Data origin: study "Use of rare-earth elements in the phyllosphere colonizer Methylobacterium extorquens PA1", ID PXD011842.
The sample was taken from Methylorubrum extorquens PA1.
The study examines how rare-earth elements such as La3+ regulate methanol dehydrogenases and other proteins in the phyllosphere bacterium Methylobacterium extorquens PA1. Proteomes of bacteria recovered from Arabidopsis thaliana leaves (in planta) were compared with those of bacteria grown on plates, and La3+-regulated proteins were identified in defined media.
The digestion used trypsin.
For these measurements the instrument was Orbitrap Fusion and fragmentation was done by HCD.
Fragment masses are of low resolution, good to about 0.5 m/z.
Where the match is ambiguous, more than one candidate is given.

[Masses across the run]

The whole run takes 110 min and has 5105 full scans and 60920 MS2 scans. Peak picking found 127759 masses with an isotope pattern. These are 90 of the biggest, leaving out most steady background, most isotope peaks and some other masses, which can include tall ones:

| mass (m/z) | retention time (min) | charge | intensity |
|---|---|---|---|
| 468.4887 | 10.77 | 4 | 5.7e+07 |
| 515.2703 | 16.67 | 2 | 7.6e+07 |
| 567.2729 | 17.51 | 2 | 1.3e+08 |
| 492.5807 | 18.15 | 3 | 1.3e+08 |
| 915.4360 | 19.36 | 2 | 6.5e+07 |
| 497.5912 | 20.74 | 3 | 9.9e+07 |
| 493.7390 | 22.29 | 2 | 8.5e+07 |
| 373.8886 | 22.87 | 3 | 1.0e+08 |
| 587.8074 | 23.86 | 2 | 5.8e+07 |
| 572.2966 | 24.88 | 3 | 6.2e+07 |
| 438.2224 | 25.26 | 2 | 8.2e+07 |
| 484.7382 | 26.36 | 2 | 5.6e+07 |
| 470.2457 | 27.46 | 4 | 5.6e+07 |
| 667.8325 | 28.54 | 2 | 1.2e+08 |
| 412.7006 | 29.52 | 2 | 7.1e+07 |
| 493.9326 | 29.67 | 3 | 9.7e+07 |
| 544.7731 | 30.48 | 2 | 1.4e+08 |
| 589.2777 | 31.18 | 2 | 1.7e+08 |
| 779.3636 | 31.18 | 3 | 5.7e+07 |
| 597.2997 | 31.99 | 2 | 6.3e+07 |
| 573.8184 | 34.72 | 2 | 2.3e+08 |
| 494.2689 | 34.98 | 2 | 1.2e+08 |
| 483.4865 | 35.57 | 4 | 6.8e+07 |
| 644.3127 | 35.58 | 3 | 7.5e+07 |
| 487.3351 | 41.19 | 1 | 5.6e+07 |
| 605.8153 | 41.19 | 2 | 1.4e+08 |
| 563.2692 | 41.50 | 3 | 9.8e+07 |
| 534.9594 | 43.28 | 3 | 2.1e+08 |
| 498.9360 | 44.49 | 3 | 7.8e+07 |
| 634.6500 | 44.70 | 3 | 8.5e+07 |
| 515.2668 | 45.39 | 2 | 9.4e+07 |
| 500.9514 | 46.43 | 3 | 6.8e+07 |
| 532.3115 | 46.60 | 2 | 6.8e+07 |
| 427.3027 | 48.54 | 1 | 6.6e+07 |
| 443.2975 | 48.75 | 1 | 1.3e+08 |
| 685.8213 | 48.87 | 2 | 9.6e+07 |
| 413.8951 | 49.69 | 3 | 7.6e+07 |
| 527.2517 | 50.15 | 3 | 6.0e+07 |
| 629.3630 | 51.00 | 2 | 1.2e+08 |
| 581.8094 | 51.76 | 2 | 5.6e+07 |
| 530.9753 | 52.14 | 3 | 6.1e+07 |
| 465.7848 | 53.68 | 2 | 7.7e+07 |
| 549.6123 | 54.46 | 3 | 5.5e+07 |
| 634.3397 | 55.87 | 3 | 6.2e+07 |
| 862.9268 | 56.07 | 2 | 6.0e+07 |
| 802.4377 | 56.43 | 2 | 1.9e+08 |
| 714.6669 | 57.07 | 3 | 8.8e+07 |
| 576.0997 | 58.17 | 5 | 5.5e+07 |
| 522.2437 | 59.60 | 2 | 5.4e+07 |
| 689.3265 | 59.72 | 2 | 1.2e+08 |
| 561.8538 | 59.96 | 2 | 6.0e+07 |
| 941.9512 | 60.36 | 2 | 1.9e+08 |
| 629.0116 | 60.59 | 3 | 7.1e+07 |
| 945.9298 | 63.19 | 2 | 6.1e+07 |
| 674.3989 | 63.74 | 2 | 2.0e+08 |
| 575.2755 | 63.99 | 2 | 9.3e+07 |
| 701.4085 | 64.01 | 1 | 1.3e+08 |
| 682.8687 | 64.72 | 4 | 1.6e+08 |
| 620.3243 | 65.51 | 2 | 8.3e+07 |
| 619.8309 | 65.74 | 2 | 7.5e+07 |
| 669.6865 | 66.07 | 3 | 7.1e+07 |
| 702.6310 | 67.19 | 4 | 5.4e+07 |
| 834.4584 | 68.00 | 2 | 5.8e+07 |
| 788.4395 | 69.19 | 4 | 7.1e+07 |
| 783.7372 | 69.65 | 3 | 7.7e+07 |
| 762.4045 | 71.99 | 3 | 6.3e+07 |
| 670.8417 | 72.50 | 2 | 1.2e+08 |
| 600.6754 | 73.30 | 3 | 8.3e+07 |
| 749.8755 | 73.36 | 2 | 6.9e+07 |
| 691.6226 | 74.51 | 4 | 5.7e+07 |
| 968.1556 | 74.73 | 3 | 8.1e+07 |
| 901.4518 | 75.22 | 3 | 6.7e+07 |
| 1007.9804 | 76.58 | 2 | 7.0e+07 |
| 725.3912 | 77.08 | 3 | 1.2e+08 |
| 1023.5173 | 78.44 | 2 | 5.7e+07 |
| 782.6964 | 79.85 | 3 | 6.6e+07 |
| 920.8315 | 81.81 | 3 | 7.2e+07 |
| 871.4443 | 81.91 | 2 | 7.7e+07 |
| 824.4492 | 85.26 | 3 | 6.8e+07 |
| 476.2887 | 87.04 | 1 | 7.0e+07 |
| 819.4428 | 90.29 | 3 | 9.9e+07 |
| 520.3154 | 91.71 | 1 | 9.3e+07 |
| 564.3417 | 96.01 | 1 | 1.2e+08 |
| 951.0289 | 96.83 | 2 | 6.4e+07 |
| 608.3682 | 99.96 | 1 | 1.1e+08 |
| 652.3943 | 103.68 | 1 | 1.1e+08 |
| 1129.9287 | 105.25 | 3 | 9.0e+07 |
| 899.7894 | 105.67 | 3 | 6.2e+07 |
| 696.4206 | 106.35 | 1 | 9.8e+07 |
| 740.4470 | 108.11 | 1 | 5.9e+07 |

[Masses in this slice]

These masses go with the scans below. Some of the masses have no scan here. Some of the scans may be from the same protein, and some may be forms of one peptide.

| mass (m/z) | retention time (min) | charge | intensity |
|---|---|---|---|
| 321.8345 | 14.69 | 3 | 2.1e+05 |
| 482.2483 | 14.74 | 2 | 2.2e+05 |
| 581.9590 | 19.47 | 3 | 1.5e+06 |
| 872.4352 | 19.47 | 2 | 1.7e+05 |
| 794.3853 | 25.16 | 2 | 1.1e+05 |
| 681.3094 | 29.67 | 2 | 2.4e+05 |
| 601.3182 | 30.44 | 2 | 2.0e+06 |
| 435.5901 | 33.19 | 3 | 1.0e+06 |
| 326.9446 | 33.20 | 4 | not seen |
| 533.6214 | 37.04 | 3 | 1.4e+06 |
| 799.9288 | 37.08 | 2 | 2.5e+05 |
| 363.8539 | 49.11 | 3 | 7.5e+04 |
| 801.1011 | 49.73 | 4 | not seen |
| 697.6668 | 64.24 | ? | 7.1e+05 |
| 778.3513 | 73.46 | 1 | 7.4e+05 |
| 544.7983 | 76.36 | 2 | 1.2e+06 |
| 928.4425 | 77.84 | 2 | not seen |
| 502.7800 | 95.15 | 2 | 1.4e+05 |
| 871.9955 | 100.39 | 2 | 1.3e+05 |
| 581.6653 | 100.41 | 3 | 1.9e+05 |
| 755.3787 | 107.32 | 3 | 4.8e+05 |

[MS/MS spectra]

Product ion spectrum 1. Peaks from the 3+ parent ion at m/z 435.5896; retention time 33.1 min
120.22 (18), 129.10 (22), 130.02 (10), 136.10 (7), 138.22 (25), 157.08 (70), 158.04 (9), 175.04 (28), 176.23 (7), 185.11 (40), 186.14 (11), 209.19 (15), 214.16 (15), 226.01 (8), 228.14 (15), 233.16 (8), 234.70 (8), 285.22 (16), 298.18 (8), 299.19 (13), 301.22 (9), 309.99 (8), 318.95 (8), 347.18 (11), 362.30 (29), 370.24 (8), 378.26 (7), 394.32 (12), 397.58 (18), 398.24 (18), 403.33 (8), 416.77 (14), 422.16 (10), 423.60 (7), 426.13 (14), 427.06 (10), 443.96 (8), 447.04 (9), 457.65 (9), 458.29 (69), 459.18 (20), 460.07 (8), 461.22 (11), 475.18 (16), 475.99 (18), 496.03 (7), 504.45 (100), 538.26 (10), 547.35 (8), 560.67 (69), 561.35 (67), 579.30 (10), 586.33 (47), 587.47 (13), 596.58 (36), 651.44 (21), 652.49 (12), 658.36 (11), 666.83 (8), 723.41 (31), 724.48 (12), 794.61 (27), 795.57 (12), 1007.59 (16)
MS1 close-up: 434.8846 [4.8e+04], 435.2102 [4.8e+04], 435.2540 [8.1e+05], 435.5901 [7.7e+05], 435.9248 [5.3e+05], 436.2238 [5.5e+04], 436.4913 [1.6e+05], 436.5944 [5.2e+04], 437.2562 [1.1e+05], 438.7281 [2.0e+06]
Putative peptide: LALGGVAHKPWR
Match probability: 99%
Alternatives: none close
From: Oxidoreductase, FAD-binding subunit putative molybdopterin oxidoreductase, xanthine dehydrogenase family (TK0001_5383, A0A2N9AXB5, Methylorubrum extorquens)
Peak assignments: 157.08 is y1-H2O or a2, 175.04 is y1, 185.11 is b2, 298.18 is b3, 362.30 is y5^2+, 394.32 is b5-H2O, 458.29 is y3, 459.18 is y3 13C, 475.99 is y8^2+, 504.45 is y9^2+, 560.67 is y10^2+, 586.33 is y4, 587.47 is y4 13C, 596.58 is y11^2+, 723.41 is y5, 724.48 is y5 13C, 1007.59 is y9

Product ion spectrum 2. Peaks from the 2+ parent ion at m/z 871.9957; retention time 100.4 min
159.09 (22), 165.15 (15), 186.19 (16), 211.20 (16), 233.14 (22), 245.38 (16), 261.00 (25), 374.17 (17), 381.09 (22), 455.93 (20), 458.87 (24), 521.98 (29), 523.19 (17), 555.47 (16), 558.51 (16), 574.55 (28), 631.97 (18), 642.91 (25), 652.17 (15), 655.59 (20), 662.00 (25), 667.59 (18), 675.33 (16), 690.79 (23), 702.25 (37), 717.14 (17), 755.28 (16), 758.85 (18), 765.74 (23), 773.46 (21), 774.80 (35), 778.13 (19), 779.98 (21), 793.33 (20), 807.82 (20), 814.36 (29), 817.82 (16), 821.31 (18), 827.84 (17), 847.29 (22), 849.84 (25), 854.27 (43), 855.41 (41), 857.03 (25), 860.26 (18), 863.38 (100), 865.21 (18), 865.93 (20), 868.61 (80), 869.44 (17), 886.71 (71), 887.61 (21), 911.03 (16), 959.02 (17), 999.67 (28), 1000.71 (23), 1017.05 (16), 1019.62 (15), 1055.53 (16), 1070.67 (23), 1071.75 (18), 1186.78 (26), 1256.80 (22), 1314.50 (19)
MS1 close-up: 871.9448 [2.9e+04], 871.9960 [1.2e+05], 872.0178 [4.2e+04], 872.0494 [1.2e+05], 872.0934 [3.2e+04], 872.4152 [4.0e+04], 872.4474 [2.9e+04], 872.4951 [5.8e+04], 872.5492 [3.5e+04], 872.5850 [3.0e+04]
Putative peptide: YPLLADAILAGASAQLR
Match probability: 99%
Alternatives: none close
From: Oxidoreductase, FAD-binding subunit putative molybdopterin oxidoreductase, xanthine dehydrogenase family (TK0001_5383, A0A2N9AXB5, Methylorubrum extorquens)
Peak assignments: 233.14 is a2, 261.00 is b2, 374.17 is b3, 558.51 is b5, 574.55 is y5, 702.25 is y7, 773.46 is y8, 863.38 is parent-H2O^2+, 886.71 is y9, 887.61 is y9 13C, 999.67 is y10, 1000.71 is y10 13C, 1070.67 is y11, 1071.75 is y11 13C, 1256.80 is y13 or b13

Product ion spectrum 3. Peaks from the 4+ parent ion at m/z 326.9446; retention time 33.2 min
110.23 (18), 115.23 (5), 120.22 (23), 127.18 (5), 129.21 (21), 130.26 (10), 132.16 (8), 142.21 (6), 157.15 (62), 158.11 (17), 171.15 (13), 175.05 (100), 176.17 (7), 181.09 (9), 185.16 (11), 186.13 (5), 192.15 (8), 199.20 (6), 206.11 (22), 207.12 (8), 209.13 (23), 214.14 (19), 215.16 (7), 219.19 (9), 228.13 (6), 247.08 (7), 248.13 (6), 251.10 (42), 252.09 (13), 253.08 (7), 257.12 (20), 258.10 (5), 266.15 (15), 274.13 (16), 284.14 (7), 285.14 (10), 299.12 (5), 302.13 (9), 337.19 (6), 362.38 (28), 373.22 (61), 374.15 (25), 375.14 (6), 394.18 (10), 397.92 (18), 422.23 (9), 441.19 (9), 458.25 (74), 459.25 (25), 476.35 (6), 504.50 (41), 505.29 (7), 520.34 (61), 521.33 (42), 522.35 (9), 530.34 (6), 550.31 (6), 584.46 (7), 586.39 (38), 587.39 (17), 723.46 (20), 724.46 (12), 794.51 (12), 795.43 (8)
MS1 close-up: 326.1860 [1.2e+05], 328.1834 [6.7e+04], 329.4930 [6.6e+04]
The same neutral mass as scan 1, at another charge and at about the same time. The peaks in common include scan 1's b2, y1, y3, y4, y5, y5^2+ and y9^2+.
Putative peptide: LALGGVAHKPWR
Match probability: 99%
Alternatives: none close
From: Oxidoreductase, FAD-binding subunit putative molybdopterin oxidoreductase, xanthine dehydrogenase family (TK0001_5383, A0A2N9AXB5, Methylorubrum extorquens)
Peak assignments: 110.23 is imm H, 157.15 is a2 or y1-H2O, 175.05 is y1, 181.09 is y2^2+, 185.16 is b2, 337.19 is b4-H2O, 362.38 is y5^2+, 394.18 is b5-H2O, 397.92 is y6^2+, 441.19 is y3-NH3, 458.25 is y3, 459.25 is y3 13C, 504.50 is y9^2+, 586.39 is y4, 587.39 is y4 13C, 723.46 is y5, 794.51 is y6

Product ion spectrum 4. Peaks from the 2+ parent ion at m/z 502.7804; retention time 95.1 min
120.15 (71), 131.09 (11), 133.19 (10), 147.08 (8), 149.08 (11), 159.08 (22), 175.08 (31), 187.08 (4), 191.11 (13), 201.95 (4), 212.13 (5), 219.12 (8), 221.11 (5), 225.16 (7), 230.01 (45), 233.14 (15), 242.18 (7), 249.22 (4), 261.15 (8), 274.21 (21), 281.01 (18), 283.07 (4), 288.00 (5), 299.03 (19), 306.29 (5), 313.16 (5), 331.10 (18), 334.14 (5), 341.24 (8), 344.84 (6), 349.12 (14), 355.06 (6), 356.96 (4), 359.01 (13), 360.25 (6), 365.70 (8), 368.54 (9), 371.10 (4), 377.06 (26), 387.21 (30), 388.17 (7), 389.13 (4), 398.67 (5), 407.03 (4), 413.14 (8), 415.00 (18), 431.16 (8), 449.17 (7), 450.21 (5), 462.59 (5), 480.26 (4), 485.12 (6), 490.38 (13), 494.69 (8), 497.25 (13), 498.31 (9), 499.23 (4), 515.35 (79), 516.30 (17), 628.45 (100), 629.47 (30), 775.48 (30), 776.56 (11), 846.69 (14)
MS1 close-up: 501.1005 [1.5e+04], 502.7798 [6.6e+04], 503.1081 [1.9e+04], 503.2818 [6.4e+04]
Putative peptide: [Carbamyl]-DAFLQLVR
Match probability: 85%
Alternatives: something else (15%)
From: Glutathione S-transferase family protein (KEC54_16700, A0AAX3WDA6, Methylorubrum extorquens)
Peak assignments: 120.15 is imm F, 131.09 is a1, 159.08 is b1, 175.08 is y1, 201.95 is a2, 212.13 is b2-H2O, 230.01 is b2, 274.21 is y2, 349.12 is a3, 359.01 is b3-H2O, 377.06 is b3, 387.21 is y3, 388.17 is y3 13C, 490.38 is b4, 515.35 is y4, 516.30 is y4 13C, 628.45 is y5, 629.47 is y5 13C, 775.48 is y6, 776.56 is y6 13C, 846.69 is y7

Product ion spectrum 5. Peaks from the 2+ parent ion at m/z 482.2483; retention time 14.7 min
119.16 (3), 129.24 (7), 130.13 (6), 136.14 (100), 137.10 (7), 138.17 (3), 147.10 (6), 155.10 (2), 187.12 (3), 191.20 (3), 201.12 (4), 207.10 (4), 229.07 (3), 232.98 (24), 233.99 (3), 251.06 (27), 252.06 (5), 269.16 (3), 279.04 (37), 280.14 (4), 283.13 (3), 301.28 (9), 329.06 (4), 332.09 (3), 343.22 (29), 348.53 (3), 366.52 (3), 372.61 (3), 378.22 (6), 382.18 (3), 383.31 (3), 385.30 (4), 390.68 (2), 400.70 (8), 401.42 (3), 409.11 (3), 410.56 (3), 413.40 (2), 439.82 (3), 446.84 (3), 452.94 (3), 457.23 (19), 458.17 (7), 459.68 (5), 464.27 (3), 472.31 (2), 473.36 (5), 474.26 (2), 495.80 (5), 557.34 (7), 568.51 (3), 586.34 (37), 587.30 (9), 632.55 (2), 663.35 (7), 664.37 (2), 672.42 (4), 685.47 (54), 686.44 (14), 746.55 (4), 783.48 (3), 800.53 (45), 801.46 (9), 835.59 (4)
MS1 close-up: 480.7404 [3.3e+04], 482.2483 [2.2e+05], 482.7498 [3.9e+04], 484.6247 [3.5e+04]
Putative peptide: YDVERPGK
Match probability: 99%
Alternatives: none close
From: Oxidoreductase, FAD-binding subunit putative molybdopterin oxidoreductase, xanthine dehydrogenase family (TK0001_5383, A0A2N9AXB5, Methylorubrum extorquens)
Peak assignments: 129.24 is y1-H2O, 147.10 is y1, 187.12 is y2-NH3, 251.06 is a2, 279.04 is b2, 301.28 is y3, 343.22 is y6^2+, 378.22 is b3, 457.23 is y4, 458.17 is y4 13C, 586.34 is y5, 587.30 is y5 13C, 663.35 is b5, 664.37 is b5 13C, 685.47 is y6, 686.44 is y6 13C, 783.48 is y7-NH3, 800.53 is y7, 801.46 is y7 13C

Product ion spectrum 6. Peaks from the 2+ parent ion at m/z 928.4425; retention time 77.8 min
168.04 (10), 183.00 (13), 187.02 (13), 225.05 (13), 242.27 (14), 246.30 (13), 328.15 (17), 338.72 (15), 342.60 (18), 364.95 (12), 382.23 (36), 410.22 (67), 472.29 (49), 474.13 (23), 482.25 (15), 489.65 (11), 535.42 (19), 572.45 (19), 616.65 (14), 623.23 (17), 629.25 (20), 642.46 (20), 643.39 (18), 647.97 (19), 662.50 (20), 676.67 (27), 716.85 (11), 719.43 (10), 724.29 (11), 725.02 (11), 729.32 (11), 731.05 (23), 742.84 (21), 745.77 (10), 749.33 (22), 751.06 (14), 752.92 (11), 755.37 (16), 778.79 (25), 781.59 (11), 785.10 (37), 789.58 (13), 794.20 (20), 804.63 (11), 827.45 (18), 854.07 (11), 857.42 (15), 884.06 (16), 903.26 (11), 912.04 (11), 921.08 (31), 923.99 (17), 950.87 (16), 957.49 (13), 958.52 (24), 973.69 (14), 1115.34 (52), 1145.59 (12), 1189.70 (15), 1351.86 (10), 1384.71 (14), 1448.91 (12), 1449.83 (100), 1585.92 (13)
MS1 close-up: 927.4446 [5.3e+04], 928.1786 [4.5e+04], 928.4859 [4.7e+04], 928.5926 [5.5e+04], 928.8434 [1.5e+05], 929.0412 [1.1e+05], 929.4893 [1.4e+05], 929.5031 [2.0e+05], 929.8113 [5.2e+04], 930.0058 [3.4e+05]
Putative peptide: unassigned

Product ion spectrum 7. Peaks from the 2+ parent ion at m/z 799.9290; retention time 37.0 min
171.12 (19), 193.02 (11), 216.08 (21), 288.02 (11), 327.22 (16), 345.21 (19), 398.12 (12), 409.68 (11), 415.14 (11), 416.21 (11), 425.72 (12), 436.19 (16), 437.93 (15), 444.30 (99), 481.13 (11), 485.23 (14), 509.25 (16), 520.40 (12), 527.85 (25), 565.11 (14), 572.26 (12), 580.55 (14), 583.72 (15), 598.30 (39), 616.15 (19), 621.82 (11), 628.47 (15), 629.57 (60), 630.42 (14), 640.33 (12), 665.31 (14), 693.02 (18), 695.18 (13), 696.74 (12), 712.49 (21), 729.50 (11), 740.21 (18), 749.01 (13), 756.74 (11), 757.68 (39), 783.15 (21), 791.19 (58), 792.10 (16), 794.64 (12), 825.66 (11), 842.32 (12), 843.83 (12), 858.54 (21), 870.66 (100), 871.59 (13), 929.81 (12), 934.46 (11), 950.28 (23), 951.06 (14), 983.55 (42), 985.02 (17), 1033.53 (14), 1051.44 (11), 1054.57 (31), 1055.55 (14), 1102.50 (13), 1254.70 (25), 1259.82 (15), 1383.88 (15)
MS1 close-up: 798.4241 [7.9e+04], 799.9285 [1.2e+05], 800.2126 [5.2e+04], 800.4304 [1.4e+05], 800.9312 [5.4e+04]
Putative peptide: NTEAEALLQGKPATR
Match probability: 99%
Alternatives: none close
From: Oxidoreductase, FAD-binding subunit putative molybdopterin oxidoreductase, xanthine dehydrogenase family (TK0001_5383, A0A2N9AXB5, Methylorubrum extorquens)
Peak assignments: 216.08 is b2, 327.22 is b3-H2O, 345.21 is b3, 398.12 is b4-H2O, 416.21 is b4, 444.30 is y4, 527.85 is y10^2+, 572.26 is y5, 598.30 is b6-H2O, 616.15 is b6, 629.57 is y6, 630.42 is y6 13C, 729.50 is b7, 757.68 is y7, 791.19 is parent-H2O^2+, 842.32 is b8, 870.66 is y8, 871.59 is y8 13C, 983.55 is y9, 1054.57 is y10, 1055.55 is y10 13C, 1254.70 is y12, 1383.88 is y13

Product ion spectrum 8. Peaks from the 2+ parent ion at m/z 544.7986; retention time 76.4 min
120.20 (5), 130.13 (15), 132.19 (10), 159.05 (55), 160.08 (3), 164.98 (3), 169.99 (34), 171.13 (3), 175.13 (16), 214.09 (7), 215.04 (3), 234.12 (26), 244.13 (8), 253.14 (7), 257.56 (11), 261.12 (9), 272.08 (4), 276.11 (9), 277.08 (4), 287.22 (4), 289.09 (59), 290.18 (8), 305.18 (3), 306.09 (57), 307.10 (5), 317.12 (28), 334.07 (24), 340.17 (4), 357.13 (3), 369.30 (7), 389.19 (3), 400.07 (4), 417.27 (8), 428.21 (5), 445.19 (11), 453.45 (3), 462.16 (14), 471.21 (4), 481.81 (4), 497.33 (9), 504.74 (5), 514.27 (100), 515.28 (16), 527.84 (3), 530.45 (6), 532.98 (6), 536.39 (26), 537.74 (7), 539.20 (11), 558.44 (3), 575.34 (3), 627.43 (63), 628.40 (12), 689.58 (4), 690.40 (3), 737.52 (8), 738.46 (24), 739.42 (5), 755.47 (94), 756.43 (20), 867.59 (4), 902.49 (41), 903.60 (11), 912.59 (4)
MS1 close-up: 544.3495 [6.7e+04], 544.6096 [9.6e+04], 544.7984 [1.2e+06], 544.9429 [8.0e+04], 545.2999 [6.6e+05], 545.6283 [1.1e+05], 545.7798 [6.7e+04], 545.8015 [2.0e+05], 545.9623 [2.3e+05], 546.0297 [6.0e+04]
Putative peptide: WFQLPLER
Match probability: 98%
Alternatives: none close
From: Glutathione S-transferase family protein (KEC54_16700, A0AAX3WDA6, Methylorubrum extorquens)
Peak assignments: 120.20 is imm F, 175.13 is y1, 257.56 is y4^2+, 287.22 is y2-NH3, 306.09 is a2, 317.12 is b2-NH3, 334.07 is b2, 417.27 is y3, 445.19 is b3-NH3, 462.16 is b3, 497.33 is y4-NH3, 514.27 is y4, 515.28 is y4 13C, 575.34 is b4, 627.43 is y5, 628.40 is y5 13C, 738.46 is y6-NH3, 739.42 is y6-NH3 13C, 755.47 is y6, 756.43 is y6 13C, 902.49 is y7, 903.60 is y7 13C

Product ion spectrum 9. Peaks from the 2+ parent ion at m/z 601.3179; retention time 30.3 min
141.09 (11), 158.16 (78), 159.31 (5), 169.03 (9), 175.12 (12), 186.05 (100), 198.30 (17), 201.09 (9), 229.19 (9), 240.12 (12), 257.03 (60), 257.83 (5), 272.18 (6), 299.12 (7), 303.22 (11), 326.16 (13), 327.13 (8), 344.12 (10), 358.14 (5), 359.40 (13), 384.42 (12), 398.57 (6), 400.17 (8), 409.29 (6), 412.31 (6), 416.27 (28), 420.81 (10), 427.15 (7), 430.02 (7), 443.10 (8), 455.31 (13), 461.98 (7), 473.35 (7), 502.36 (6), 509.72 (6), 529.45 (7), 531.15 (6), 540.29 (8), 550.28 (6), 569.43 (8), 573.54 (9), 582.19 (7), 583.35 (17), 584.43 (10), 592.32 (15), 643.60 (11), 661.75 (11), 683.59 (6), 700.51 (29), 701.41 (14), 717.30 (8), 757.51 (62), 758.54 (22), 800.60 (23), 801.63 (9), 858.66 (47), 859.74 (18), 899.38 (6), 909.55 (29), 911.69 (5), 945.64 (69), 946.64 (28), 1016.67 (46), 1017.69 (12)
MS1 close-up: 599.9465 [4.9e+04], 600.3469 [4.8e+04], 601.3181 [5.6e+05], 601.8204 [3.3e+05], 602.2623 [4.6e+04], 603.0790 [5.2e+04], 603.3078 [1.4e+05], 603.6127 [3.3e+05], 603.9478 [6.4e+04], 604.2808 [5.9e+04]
Putative peptide: NAASTGGNLLQR
Match probability: 99%
Alternatives: none close
From: Oxidoreductase, FAD-binding subunit putative molybdopterin oxidoreductase, xanthine dehydrogenase family (TK0001_5383, A0A2N9AXB5, Methylorubrum extorquens)
Peak assignments: 158.16 is a2, 169.03 is b2-NH3, 175.12 is y1, 186.05 is b2, 229.19 is a3, 240.12 is b3-NH3, 257.03 is b3, 303.22 is y2, 326.16 is b4-H2O, 344.12 is b4, 416.27 is y3, 427.15 is b5-H2O, 430.02 is y8^2+, 473.35 is y9^2+, 502.36 is b6, 529.45 is y4, 592.32 is parent-H2O^2+, 643.60 is y5, 683.59 is y6-NH3, 700.51 is y6, 701.41 is y6 13C, 757.51 is y7, 758.54 is y7 13C, 858.66 is y8, 859.74 is y8 13C, 899.38 is b10, 945.64 is y9, 946.64 is y9 13C, 1016.67 is y10, 1017.69 is y10 13C

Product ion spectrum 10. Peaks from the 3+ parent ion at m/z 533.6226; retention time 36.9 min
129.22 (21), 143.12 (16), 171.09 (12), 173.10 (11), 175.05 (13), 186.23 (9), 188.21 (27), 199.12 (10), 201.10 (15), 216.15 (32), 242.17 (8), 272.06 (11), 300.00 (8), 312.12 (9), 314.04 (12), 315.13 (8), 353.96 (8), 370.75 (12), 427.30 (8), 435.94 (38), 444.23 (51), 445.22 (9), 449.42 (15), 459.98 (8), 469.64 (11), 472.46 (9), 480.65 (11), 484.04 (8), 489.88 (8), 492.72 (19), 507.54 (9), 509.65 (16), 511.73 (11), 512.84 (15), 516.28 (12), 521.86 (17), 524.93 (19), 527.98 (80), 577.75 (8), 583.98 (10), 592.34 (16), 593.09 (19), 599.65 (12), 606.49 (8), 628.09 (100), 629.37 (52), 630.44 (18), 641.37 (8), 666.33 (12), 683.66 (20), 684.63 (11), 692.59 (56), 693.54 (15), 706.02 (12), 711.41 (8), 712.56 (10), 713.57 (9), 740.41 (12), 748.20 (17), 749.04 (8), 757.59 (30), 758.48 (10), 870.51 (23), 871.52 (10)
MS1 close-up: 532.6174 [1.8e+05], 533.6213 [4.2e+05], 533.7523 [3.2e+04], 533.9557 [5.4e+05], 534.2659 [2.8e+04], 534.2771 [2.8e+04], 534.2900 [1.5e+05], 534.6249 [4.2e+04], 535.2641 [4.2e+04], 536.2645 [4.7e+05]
Same neutral mass as scan 7, in a different charge state and at about the same time. Recurring here: that scan's b2, y4, y6 and y8.
Putative peptide: NTEAEALLQGKPATR
Match probability: 99%
Alternatives: none close
From: Oxidoreductase, FAD-binding subunit putative molybdopterin oxidoreductase, xanthine dehydrogenase family (TK0001_5383, A0A2N9AXB5, Methylorubrum extorquens)
Peak assignments: 175.05 is y1, 199.12 is b2-NH3, 216.15 is b2, 435.94 is y8^2+, 444.23 is y4, 445.22 is y4 13C, 592.34 is y11^2+, 628.09 is y12^2+, 629.37 is y6, 630.44 is y6 13C, 692.59 is y13^2+, 711.41 is b7-H2O, 870.51 is y8, 871.52 is y8 13C

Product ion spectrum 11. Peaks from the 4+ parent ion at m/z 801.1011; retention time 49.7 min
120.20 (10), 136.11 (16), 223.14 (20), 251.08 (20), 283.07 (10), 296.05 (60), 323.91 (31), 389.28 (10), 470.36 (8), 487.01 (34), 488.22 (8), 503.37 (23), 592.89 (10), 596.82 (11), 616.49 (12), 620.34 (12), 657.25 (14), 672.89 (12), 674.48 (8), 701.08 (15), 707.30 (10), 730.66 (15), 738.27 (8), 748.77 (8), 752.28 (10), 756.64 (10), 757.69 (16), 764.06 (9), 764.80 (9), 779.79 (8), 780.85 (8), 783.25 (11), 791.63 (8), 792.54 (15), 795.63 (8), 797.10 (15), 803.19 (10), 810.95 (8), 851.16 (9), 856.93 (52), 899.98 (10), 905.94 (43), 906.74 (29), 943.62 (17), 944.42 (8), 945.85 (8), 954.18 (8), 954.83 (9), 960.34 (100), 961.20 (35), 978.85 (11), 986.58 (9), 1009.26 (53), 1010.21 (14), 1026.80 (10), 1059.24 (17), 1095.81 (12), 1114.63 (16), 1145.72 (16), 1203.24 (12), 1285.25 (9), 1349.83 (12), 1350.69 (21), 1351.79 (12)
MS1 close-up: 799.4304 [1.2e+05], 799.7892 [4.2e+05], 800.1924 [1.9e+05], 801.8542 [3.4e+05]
Putative peptide: C[Carbamidomethyl]YYFYDTATPC[Carbamidomethyl]NKREPGSGC[Carbamidomethyl]SAIGGVDR
Match probability: 99%
Alternatives: none close
From: Oxidoreductase, FAD-binding subunit putative molybdopterin oxidoreductase, xanthine dehydrogenase family (TK0001_5383, A0A2N9AXB5, Methylorubrum extorquens)
Peak assignments: 136.11 is imm Y, 296.05 is a2, 323.91 is b2, 389.28 is y3, 487.01 is b3, 657.25 is b15^3+, 756.64 is b19^3+, 764.06 is y22^3+, 797.10 is b5, 856.93 is y24^3+, 905.94 is y25^3+, 954.18 is y26-H2O^3+, 960.34 is y18^2+, 1009.26 is y19^2+, 1059.24 is y20^2+, 1145.72 is y22^2+, 1203.24 is y23^2+

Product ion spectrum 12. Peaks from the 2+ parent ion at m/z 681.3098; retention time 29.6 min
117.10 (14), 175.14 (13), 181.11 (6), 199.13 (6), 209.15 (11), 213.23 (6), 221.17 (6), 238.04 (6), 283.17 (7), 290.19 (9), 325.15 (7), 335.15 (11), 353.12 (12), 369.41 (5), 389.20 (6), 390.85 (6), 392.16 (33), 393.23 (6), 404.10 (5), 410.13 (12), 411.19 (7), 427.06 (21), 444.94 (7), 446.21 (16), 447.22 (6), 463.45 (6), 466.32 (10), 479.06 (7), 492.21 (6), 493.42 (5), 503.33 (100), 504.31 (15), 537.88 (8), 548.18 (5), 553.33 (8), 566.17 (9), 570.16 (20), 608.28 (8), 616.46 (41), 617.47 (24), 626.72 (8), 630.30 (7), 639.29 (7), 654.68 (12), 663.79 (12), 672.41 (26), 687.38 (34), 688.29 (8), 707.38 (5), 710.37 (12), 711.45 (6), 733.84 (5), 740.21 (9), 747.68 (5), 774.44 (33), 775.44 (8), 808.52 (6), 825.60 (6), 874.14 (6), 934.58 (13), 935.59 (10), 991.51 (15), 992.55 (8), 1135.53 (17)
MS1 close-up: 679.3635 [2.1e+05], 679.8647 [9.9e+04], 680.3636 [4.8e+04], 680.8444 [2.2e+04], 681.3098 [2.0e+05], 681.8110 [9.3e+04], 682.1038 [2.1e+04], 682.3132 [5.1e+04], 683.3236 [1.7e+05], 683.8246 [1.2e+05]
Putative peptide: EPGSGC[Carbamidomethyl]SAIGGVDR
Match probability: 99%
Alternatives: none close
From: Oxidoreductase, FAD-binding subunit putative molybdopterin oxidoreductase, xanthine dehydrogenase family (TK0001_5383, A0A2N9AXB5, Methylorubrum extorquens)
Peak assignments: 175.14 is y1, 199.13 is a2, 209.15 is b2-H2O, 290.19 is y2, 353.12 is b4-H2O, 389.20 is y3, 410.13 is b5-H2O, 446.21 is y4, 447.22 is y4 13C, 503.33 is y5, 504.31 is y5 13C, 570.16 is b6-H2O, 616.46 is y6, 672.41 is parent-H2O^2+, 687.38 is y7, 688.29 is y7 13C, 774.44 is y8, 775.44 is y8 13C, 934.58 is y9, 935.59 is y9 13C, 991.51 is y10, 992.55 is y10 13C, 1135.53 is y12

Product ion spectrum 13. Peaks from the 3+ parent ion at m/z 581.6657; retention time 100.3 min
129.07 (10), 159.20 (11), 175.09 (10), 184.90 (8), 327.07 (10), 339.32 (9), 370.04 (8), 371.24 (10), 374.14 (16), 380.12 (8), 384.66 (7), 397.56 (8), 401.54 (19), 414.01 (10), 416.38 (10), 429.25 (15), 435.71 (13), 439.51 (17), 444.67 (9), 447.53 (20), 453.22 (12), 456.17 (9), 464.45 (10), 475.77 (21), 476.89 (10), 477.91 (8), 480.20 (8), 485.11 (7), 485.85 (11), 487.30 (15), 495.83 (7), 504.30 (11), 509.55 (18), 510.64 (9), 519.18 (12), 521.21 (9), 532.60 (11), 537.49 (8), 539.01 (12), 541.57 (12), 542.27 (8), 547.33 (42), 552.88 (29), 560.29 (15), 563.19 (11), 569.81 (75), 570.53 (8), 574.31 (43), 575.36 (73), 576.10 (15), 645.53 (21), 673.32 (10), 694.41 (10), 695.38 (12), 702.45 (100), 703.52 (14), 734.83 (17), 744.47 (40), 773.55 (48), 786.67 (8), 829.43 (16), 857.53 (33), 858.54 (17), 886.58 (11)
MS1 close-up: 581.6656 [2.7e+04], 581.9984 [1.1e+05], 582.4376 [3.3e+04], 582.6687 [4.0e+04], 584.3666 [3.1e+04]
The same neutral mass as scan 2, in a different charge state and at about the same time. Shared peaks include scan 2's y5, y7, y8 and y9.
Putative peptide: YPLLADAILAGASAQLR
Match probability: 99%
Alternatives: none close
From: Oxidoreductase, FAD-binding subunit putative molybdopterin oxidoreductase, xanthine dehydrogenase family (TK0001_5383, A0A2N9AXB5, Methylorubrum extorquens)
Peak assignments: 175.09 is y1, 416.38 is y3, 429.25 is b8^2+, 485.85 is b9^2+, 487.30 is y4 or b4, 574.31 is y5, 645.53 is y6, 673.32 is b6, 702.45 is y7, 703.52 is y7 13C, 744.47 is b7, 773.55 is y8, 857.53 is b8, 858.54 is b8 13C, 886.58 is y9

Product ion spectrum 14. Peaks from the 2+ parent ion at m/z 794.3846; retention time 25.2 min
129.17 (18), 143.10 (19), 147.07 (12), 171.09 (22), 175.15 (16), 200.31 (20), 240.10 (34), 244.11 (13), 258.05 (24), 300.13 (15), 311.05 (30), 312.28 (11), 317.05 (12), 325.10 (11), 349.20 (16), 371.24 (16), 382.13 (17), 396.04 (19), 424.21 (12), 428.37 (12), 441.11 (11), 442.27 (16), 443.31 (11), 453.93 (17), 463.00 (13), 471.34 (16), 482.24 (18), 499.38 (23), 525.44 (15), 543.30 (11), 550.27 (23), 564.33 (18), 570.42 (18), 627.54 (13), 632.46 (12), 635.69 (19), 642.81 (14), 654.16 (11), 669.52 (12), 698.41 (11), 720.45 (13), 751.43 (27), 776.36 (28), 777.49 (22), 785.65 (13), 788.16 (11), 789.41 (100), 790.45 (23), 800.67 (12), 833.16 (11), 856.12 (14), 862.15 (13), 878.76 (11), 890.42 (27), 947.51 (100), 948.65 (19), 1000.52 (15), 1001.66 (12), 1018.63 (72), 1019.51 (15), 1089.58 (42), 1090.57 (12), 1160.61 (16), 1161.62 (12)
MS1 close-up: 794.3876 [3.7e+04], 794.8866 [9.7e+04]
Putative peptide: GLEQAAAGTPQSQSDK
Match probability: 99%
Alternatives: none close
From: Oxidoreductase, FAD-binding subunit putative molybdopterin oxidoreductase, xanthine dehydrogenase family (TK0001_5383, A0A2N9AXB5, Methylorubrum extorquens)
Peak assignments: 129.17 is y1-H2O, 143.10 is a2, 147.07 is y1, 171.09 is b2, 244.11 is y2-H2O, 300.13 is b3, 349.20 is y3, 428.37 is b4, 471.34 is a5, 482.24 is b5-NH3, 499.38 is b5, 564.33 is y5, 570.42 is b6, 698.41 is b8, 785.65 is parent-H2O^2+, 789.41 is y7, 790.45 is y7 13C, 890.42 is y8, 947.51 is y9, 948.65 is y9 13C, 1000.52 is y10-H2O, 1018.63 is y10, 1019.51 is y10 13C, 1089.58 is y11, 1090.57 is y11 13C, 1160.61 is y12, 1161.62 is y12 13C

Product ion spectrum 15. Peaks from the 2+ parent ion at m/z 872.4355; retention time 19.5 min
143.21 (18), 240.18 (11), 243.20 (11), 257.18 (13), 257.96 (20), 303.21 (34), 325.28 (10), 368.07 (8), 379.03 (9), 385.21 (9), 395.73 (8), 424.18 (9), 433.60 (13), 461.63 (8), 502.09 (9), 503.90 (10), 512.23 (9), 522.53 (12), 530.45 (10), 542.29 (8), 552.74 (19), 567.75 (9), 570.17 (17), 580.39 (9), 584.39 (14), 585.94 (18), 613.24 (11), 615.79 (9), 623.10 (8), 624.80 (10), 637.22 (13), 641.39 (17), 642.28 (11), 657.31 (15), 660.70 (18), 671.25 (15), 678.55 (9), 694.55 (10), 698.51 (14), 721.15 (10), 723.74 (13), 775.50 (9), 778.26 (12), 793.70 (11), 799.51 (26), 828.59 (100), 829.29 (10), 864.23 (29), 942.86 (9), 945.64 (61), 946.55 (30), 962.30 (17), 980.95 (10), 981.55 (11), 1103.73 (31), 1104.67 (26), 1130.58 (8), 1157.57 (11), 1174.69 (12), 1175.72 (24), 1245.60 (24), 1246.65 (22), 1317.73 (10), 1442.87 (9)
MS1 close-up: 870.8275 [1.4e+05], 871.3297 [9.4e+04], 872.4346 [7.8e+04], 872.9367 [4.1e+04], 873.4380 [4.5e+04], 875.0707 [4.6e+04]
Relative to scan 14, this peptide measures about 156.10 Da heavier. The peaks in common include scan 14's b6 and b8. Shifted by that mass: that scan's y1 to 303.21 (y2 here), y7 to 945.64 (y8 here), y9 to 1103.73 (y10 here), y10 to 1174.69 (y11 here), y11 to 1245.60 (y12 here).
Putative peptide: GLEQAAAGTPQSQSDKR
Match probability: 90%
Alternatives: none close
From: Oxidoreductase, FAD-binding subunit putative molybdopterin oxidoreductase, xanthine dehydrogenase family (TK0001_5383, A0A2N9AXB5, Methylorubrum extorquens)
Peak assignments: 143.21 is a2, 303.21 is y2, 542.29 is a6, 570.17 is b6, 641.39 is b7, 698.51 is b8, 799.51 is b9, 945.64 is y8, 946.55 is y8 13C, 1103.73 is y10, 1104.67 is y10 13C, 1157.57 is y11-NH3, 1174.69 is y11, 1245.60 is y12, 1246.65 is y12 13C

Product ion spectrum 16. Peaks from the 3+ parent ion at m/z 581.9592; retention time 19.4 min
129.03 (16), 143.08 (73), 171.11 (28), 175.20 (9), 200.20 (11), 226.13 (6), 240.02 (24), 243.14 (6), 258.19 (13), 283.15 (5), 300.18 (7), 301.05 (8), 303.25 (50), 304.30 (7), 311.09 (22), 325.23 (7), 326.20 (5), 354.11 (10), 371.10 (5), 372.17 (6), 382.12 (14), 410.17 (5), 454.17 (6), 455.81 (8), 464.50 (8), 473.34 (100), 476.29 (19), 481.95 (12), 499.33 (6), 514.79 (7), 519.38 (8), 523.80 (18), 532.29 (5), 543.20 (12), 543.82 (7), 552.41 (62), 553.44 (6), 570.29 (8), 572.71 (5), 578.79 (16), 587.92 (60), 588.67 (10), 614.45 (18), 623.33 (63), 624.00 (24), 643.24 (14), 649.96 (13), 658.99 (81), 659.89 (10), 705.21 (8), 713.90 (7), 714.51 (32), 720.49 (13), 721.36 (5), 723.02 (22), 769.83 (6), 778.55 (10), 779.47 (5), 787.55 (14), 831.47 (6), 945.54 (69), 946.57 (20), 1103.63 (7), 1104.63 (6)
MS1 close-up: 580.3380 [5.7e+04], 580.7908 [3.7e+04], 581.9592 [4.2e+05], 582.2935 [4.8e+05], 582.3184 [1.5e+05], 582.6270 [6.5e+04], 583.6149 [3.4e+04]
Same neutral mass as scan 15, in a different charge state and at about the same time. Recurring here: that scan's b6, y2, y8 and y10.
Putative peptide: GLEQAAAGTPQSQSDKR
Match probability: 99%
Alternatives: none close
From: Oxidoreductase, FAD-binding subunit putative molybdopterin oxidoreductase, xanthine dehydrogenase family (TK0001_5383, A0A2N9AXB5, Methylorubrum extorquens)
Peak assignments: 143.08 is a2, 171.11 is b2, 175.20 is y1, 300.18 is b3, 303.25 is y2, 473.34 is y8^2+, 499.33 is b5, 514.79 is y9-H2O^2+, 523.80 is y9^2+, 552.41 is y10^2+, 570.29 is b6, 578.79 is y11-H2O^2+, 587.92 is y11^2+, 614.45 is y12-H2O^2+, 623.33 is y12^2+, 649.96 is y13-H2O^2+, 658.99 is y13^2+, 713.90 is y14-H2O^2+, 720.49 is y6, 723.02 is y14^2+, 778.55 is y15-H2O^2+, 787.55 is y15^2+, 831.47 is y7-NH3, 945.54 is y8, 946.57 is y8 13C, 1103.63 is y10, 1104.63 is y10 13C

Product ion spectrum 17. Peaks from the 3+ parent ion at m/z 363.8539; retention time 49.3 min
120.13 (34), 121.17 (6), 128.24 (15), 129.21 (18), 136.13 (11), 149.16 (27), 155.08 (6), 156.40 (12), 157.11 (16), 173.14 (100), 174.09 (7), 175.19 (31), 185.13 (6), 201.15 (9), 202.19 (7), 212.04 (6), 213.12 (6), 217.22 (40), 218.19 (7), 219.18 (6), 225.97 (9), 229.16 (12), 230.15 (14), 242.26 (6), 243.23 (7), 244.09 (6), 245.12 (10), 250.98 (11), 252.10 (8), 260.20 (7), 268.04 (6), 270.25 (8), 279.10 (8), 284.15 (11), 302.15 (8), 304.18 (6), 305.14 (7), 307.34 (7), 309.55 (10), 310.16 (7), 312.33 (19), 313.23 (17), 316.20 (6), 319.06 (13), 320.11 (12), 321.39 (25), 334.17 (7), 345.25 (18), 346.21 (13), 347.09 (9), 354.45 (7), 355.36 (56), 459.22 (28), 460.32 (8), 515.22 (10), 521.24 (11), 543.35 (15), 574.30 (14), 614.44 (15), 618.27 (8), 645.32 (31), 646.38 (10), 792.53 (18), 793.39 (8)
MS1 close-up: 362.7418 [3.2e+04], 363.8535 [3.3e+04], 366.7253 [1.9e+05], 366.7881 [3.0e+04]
Putative peptide: SIPFADFHR
Match probability: 99%
Alternatives: none close
From: Oxidoreductase, FAD-binding subunit putative molybdopterin oxidoreductase, xanthine dehydrogenase family (TK0001_5383, A0A2N9AXB5, Methylorubrum extorquens)
Peak assignments: 120.13 is imm F, 173.14 is a2, 175.19 is y1, 201.15 is b2, 230.15 is y3^2+, 270.25 is a3, 312.33 is y2, 316.20 is b6^2+, 459.22 is y3, 460.32 is y3 13C, 574.30 is y4, 645.32 is y5, 646.38 is y5 13C, 792.53 is y6, 793.39 is y6 13C

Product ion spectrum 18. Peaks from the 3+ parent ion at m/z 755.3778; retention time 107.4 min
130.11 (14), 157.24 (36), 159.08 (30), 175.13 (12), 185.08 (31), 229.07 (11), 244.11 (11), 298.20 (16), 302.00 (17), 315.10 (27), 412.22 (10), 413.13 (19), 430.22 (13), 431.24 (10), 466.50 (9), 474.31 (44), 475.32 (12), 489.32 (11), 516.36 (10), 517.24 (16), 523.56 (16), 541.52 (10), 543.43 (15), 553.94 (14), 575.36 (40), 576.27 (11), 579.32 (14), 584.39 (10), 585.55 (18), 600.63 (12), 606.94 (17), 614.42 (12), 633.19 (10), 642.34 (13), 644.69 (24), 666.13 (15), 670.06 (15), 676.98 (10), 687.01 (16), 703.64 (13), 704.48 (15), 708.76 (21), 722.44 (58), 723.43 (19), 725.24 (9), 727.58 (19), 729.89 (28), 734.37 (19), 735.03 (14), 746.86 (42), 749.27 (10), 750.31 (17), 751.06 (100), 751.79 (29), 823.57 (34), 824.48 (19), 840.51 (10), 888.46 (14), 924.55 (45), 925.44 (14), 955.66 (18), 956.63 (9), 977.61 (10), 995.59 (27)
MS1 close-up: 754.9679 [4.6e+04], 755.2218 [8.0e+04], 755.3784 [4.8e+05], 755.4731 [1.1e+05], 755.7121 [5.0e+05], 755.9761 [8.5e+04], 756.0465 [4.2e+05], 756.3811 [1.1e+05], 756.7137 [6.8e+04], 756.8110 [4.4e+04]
Putative peptide: ALIDQWLDWQATTFTPAMR
Match probability: 99%
Alternatives: none close
From: Glutathione S-transferase family protein (KEC54_16700, A0AAX3WDA6, Methylorubrum extorquens)
Peak assignments: 157.24 is a2, 159.08 is imm W, 175.13 is y1, 185.08 is b2, 298.20 is b3, 413.13 is b4, 474.31 is y4, 475.32 is y4 13C, 541.52 is b5, 575.36 is y5, 576.27 is y5 13C, 722.44 is y6, 723.43 is y6 13C, 727.58 is b6, 823.57 is y7, 824.48 is y7 13C, 840.51 is b7, 924.55 is y8, 925.44 is y8 13C, 955.66 is b8, 956.63 is b8 13C, 995.59 is y9

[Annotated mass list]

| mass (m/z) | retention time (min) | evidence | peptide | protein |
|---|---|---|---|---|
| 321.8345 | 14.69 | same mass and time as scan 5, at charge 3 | YDVERPGK | Oxidoreductase, FAD-binding subunit putative molybdopterin oxidoreductase, xanthine dehydrogenase family (A0A2N9AXB5) |
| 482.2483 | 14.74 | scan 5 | YDVERPGK | Oxidoreductase, FAD-binding subunit putative molybdopterin oxidoreductase, xanthine dehydrogenase family (A0A2N9AXB5) |
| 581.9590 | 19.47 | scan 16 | GLEQAAAGTPQSQSDKR | Oxidoreductase, FAD-binding subunit putative molybdopterin oxidoreductase, xanthine dehydrogenase family (A0A2N9AXB5) |
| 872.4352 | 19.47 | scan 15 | GLEQAAAGTPQSQSDKR | Oxidoreductase, FAD-binding subunit putative molybdopterin oxidoreductase, xanthine dehydrogenase family (A0A2N9AXB5) |
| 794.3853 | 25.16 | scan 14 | GLEQAAAGTPQSQSDK | Oxidoreductase, FAD-binding subunit putative molybdopterin oxidoreductase, xanthine dehydrogenase family (A0A2N9AXB5) |
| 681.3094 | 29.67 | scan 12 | EPGSGC[Carbamidomethyl]SAIGGVDR | Oxidoreductase, FAD-binding subunit putative molybdopterin oxidoreductase, xanthine dehydrogenase family (A0A2N9AXB5) |
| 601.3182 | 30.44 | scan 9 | NAASTGGNLLQR | Oxidoreductase, FAD-binding subunit putative molybdopterin oxidoreductase, xanthine dehydrogenase family (A0A2N9AXB5) |
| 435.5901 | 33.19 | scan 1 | LALGGVAHKPWR | Oxidoreductase, FAD-binding subunit putative molybdopterin oxidoreductase, xanthine dehydrogenase family (A0A2N9AXB5) |
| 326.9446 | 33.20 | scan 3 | LALGGVAHKPWR | Oxidoreductase, FAD-binding subunit putative molybdopterin oxidoreductase, xanthine dehydrogenase family (A0A2N9AXB5) |
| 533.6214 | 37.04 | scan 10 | NTEAEALLQGKPATR | Oxidoreductase, FAD-binding subunit putative molybdopterin oxidoreductase, xanthine dehydrogenase family (A0A2N9AXB5) |
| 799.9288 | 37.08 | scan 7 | NTEAEALLQGKPATR | Oxidoreductase, FAD-binding subunit putative molybdopterin oxidoreductase, xanthine dehydrogenase family (A0A2N9AXB5) |
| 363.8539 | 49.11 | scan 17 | SIPFADFHR | Oxidoreductase, FAD-binding subunit putative molybdopterin oxidoreductase, xanthine dehydrogenase family (A0A2N9AXB5) |
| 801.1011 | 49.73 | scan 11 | C[Carbamidomethyl]YYFYDTATPC[Carbamidomethyl]NKREPGSGC[Carbamidomethyl]SAIGGVDR | Oxidoreductase, FAD-binding subunit putative molybdopterin oxidoreductase, xanthine dehydrogenase family (A0A2N9AXB5) |
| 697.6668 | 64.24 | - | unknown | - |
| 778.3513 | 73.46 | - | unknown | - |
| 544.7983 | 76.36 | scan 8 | WFQLPLER | Glutathione S-transferase family protein (A0AAX3WDA6) |
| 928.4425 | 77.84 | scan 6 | unknown | - |
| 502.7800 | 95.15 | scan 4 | [Carbamyl]-DAFLQLVR | Glutathione S-transferase family protein (A0AAX3WDA6) |
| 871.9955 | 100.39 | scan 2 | YPLLADAILAGASAQLR | Oxidoreductase, FAD-binding subunit putative molybdopterin oxidoreductase, xanthine dehydrogenase family (A0A2N9AXB5) |
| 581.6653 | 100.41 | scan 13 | YPLLADAILAGASAQLR | Oxidoreductase, FAD-binding subunit putative molybdopterin oxidoreductase, xanthine dehydrogenase family (A0A2N9AXB5) |
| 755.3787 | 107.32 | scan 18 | ALIDQWLDWQATTFTPAMR | Glutathione S-transferase family protein (A0AAX3WDA6) |

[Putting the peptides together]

- Scans 1, 2, 3, 5, 7, 9, 10, 11, 12, 13, 14, 15, 16 and 17: 10 peptides of Oxidoreductase, FAD-binding subunit putative molybdopterin oxidoreductase, xanthine dehydrogenase family (TK0001_5383, A0A2N9AXB5, Methylorubrum extorquens). These scans cover residues 40-47, 87-115, 118-145, 185-193, 260-286 and 320-336 of its 338 residues.
- Scans 4, 8 and 18: 3 peptides of Glutathione S-transferase family protein (KEC54_16700, A0AAX3WDA6, Methylorubrum extorquens). These scans cover residues 92-118 and 172-179 of its 207 residues.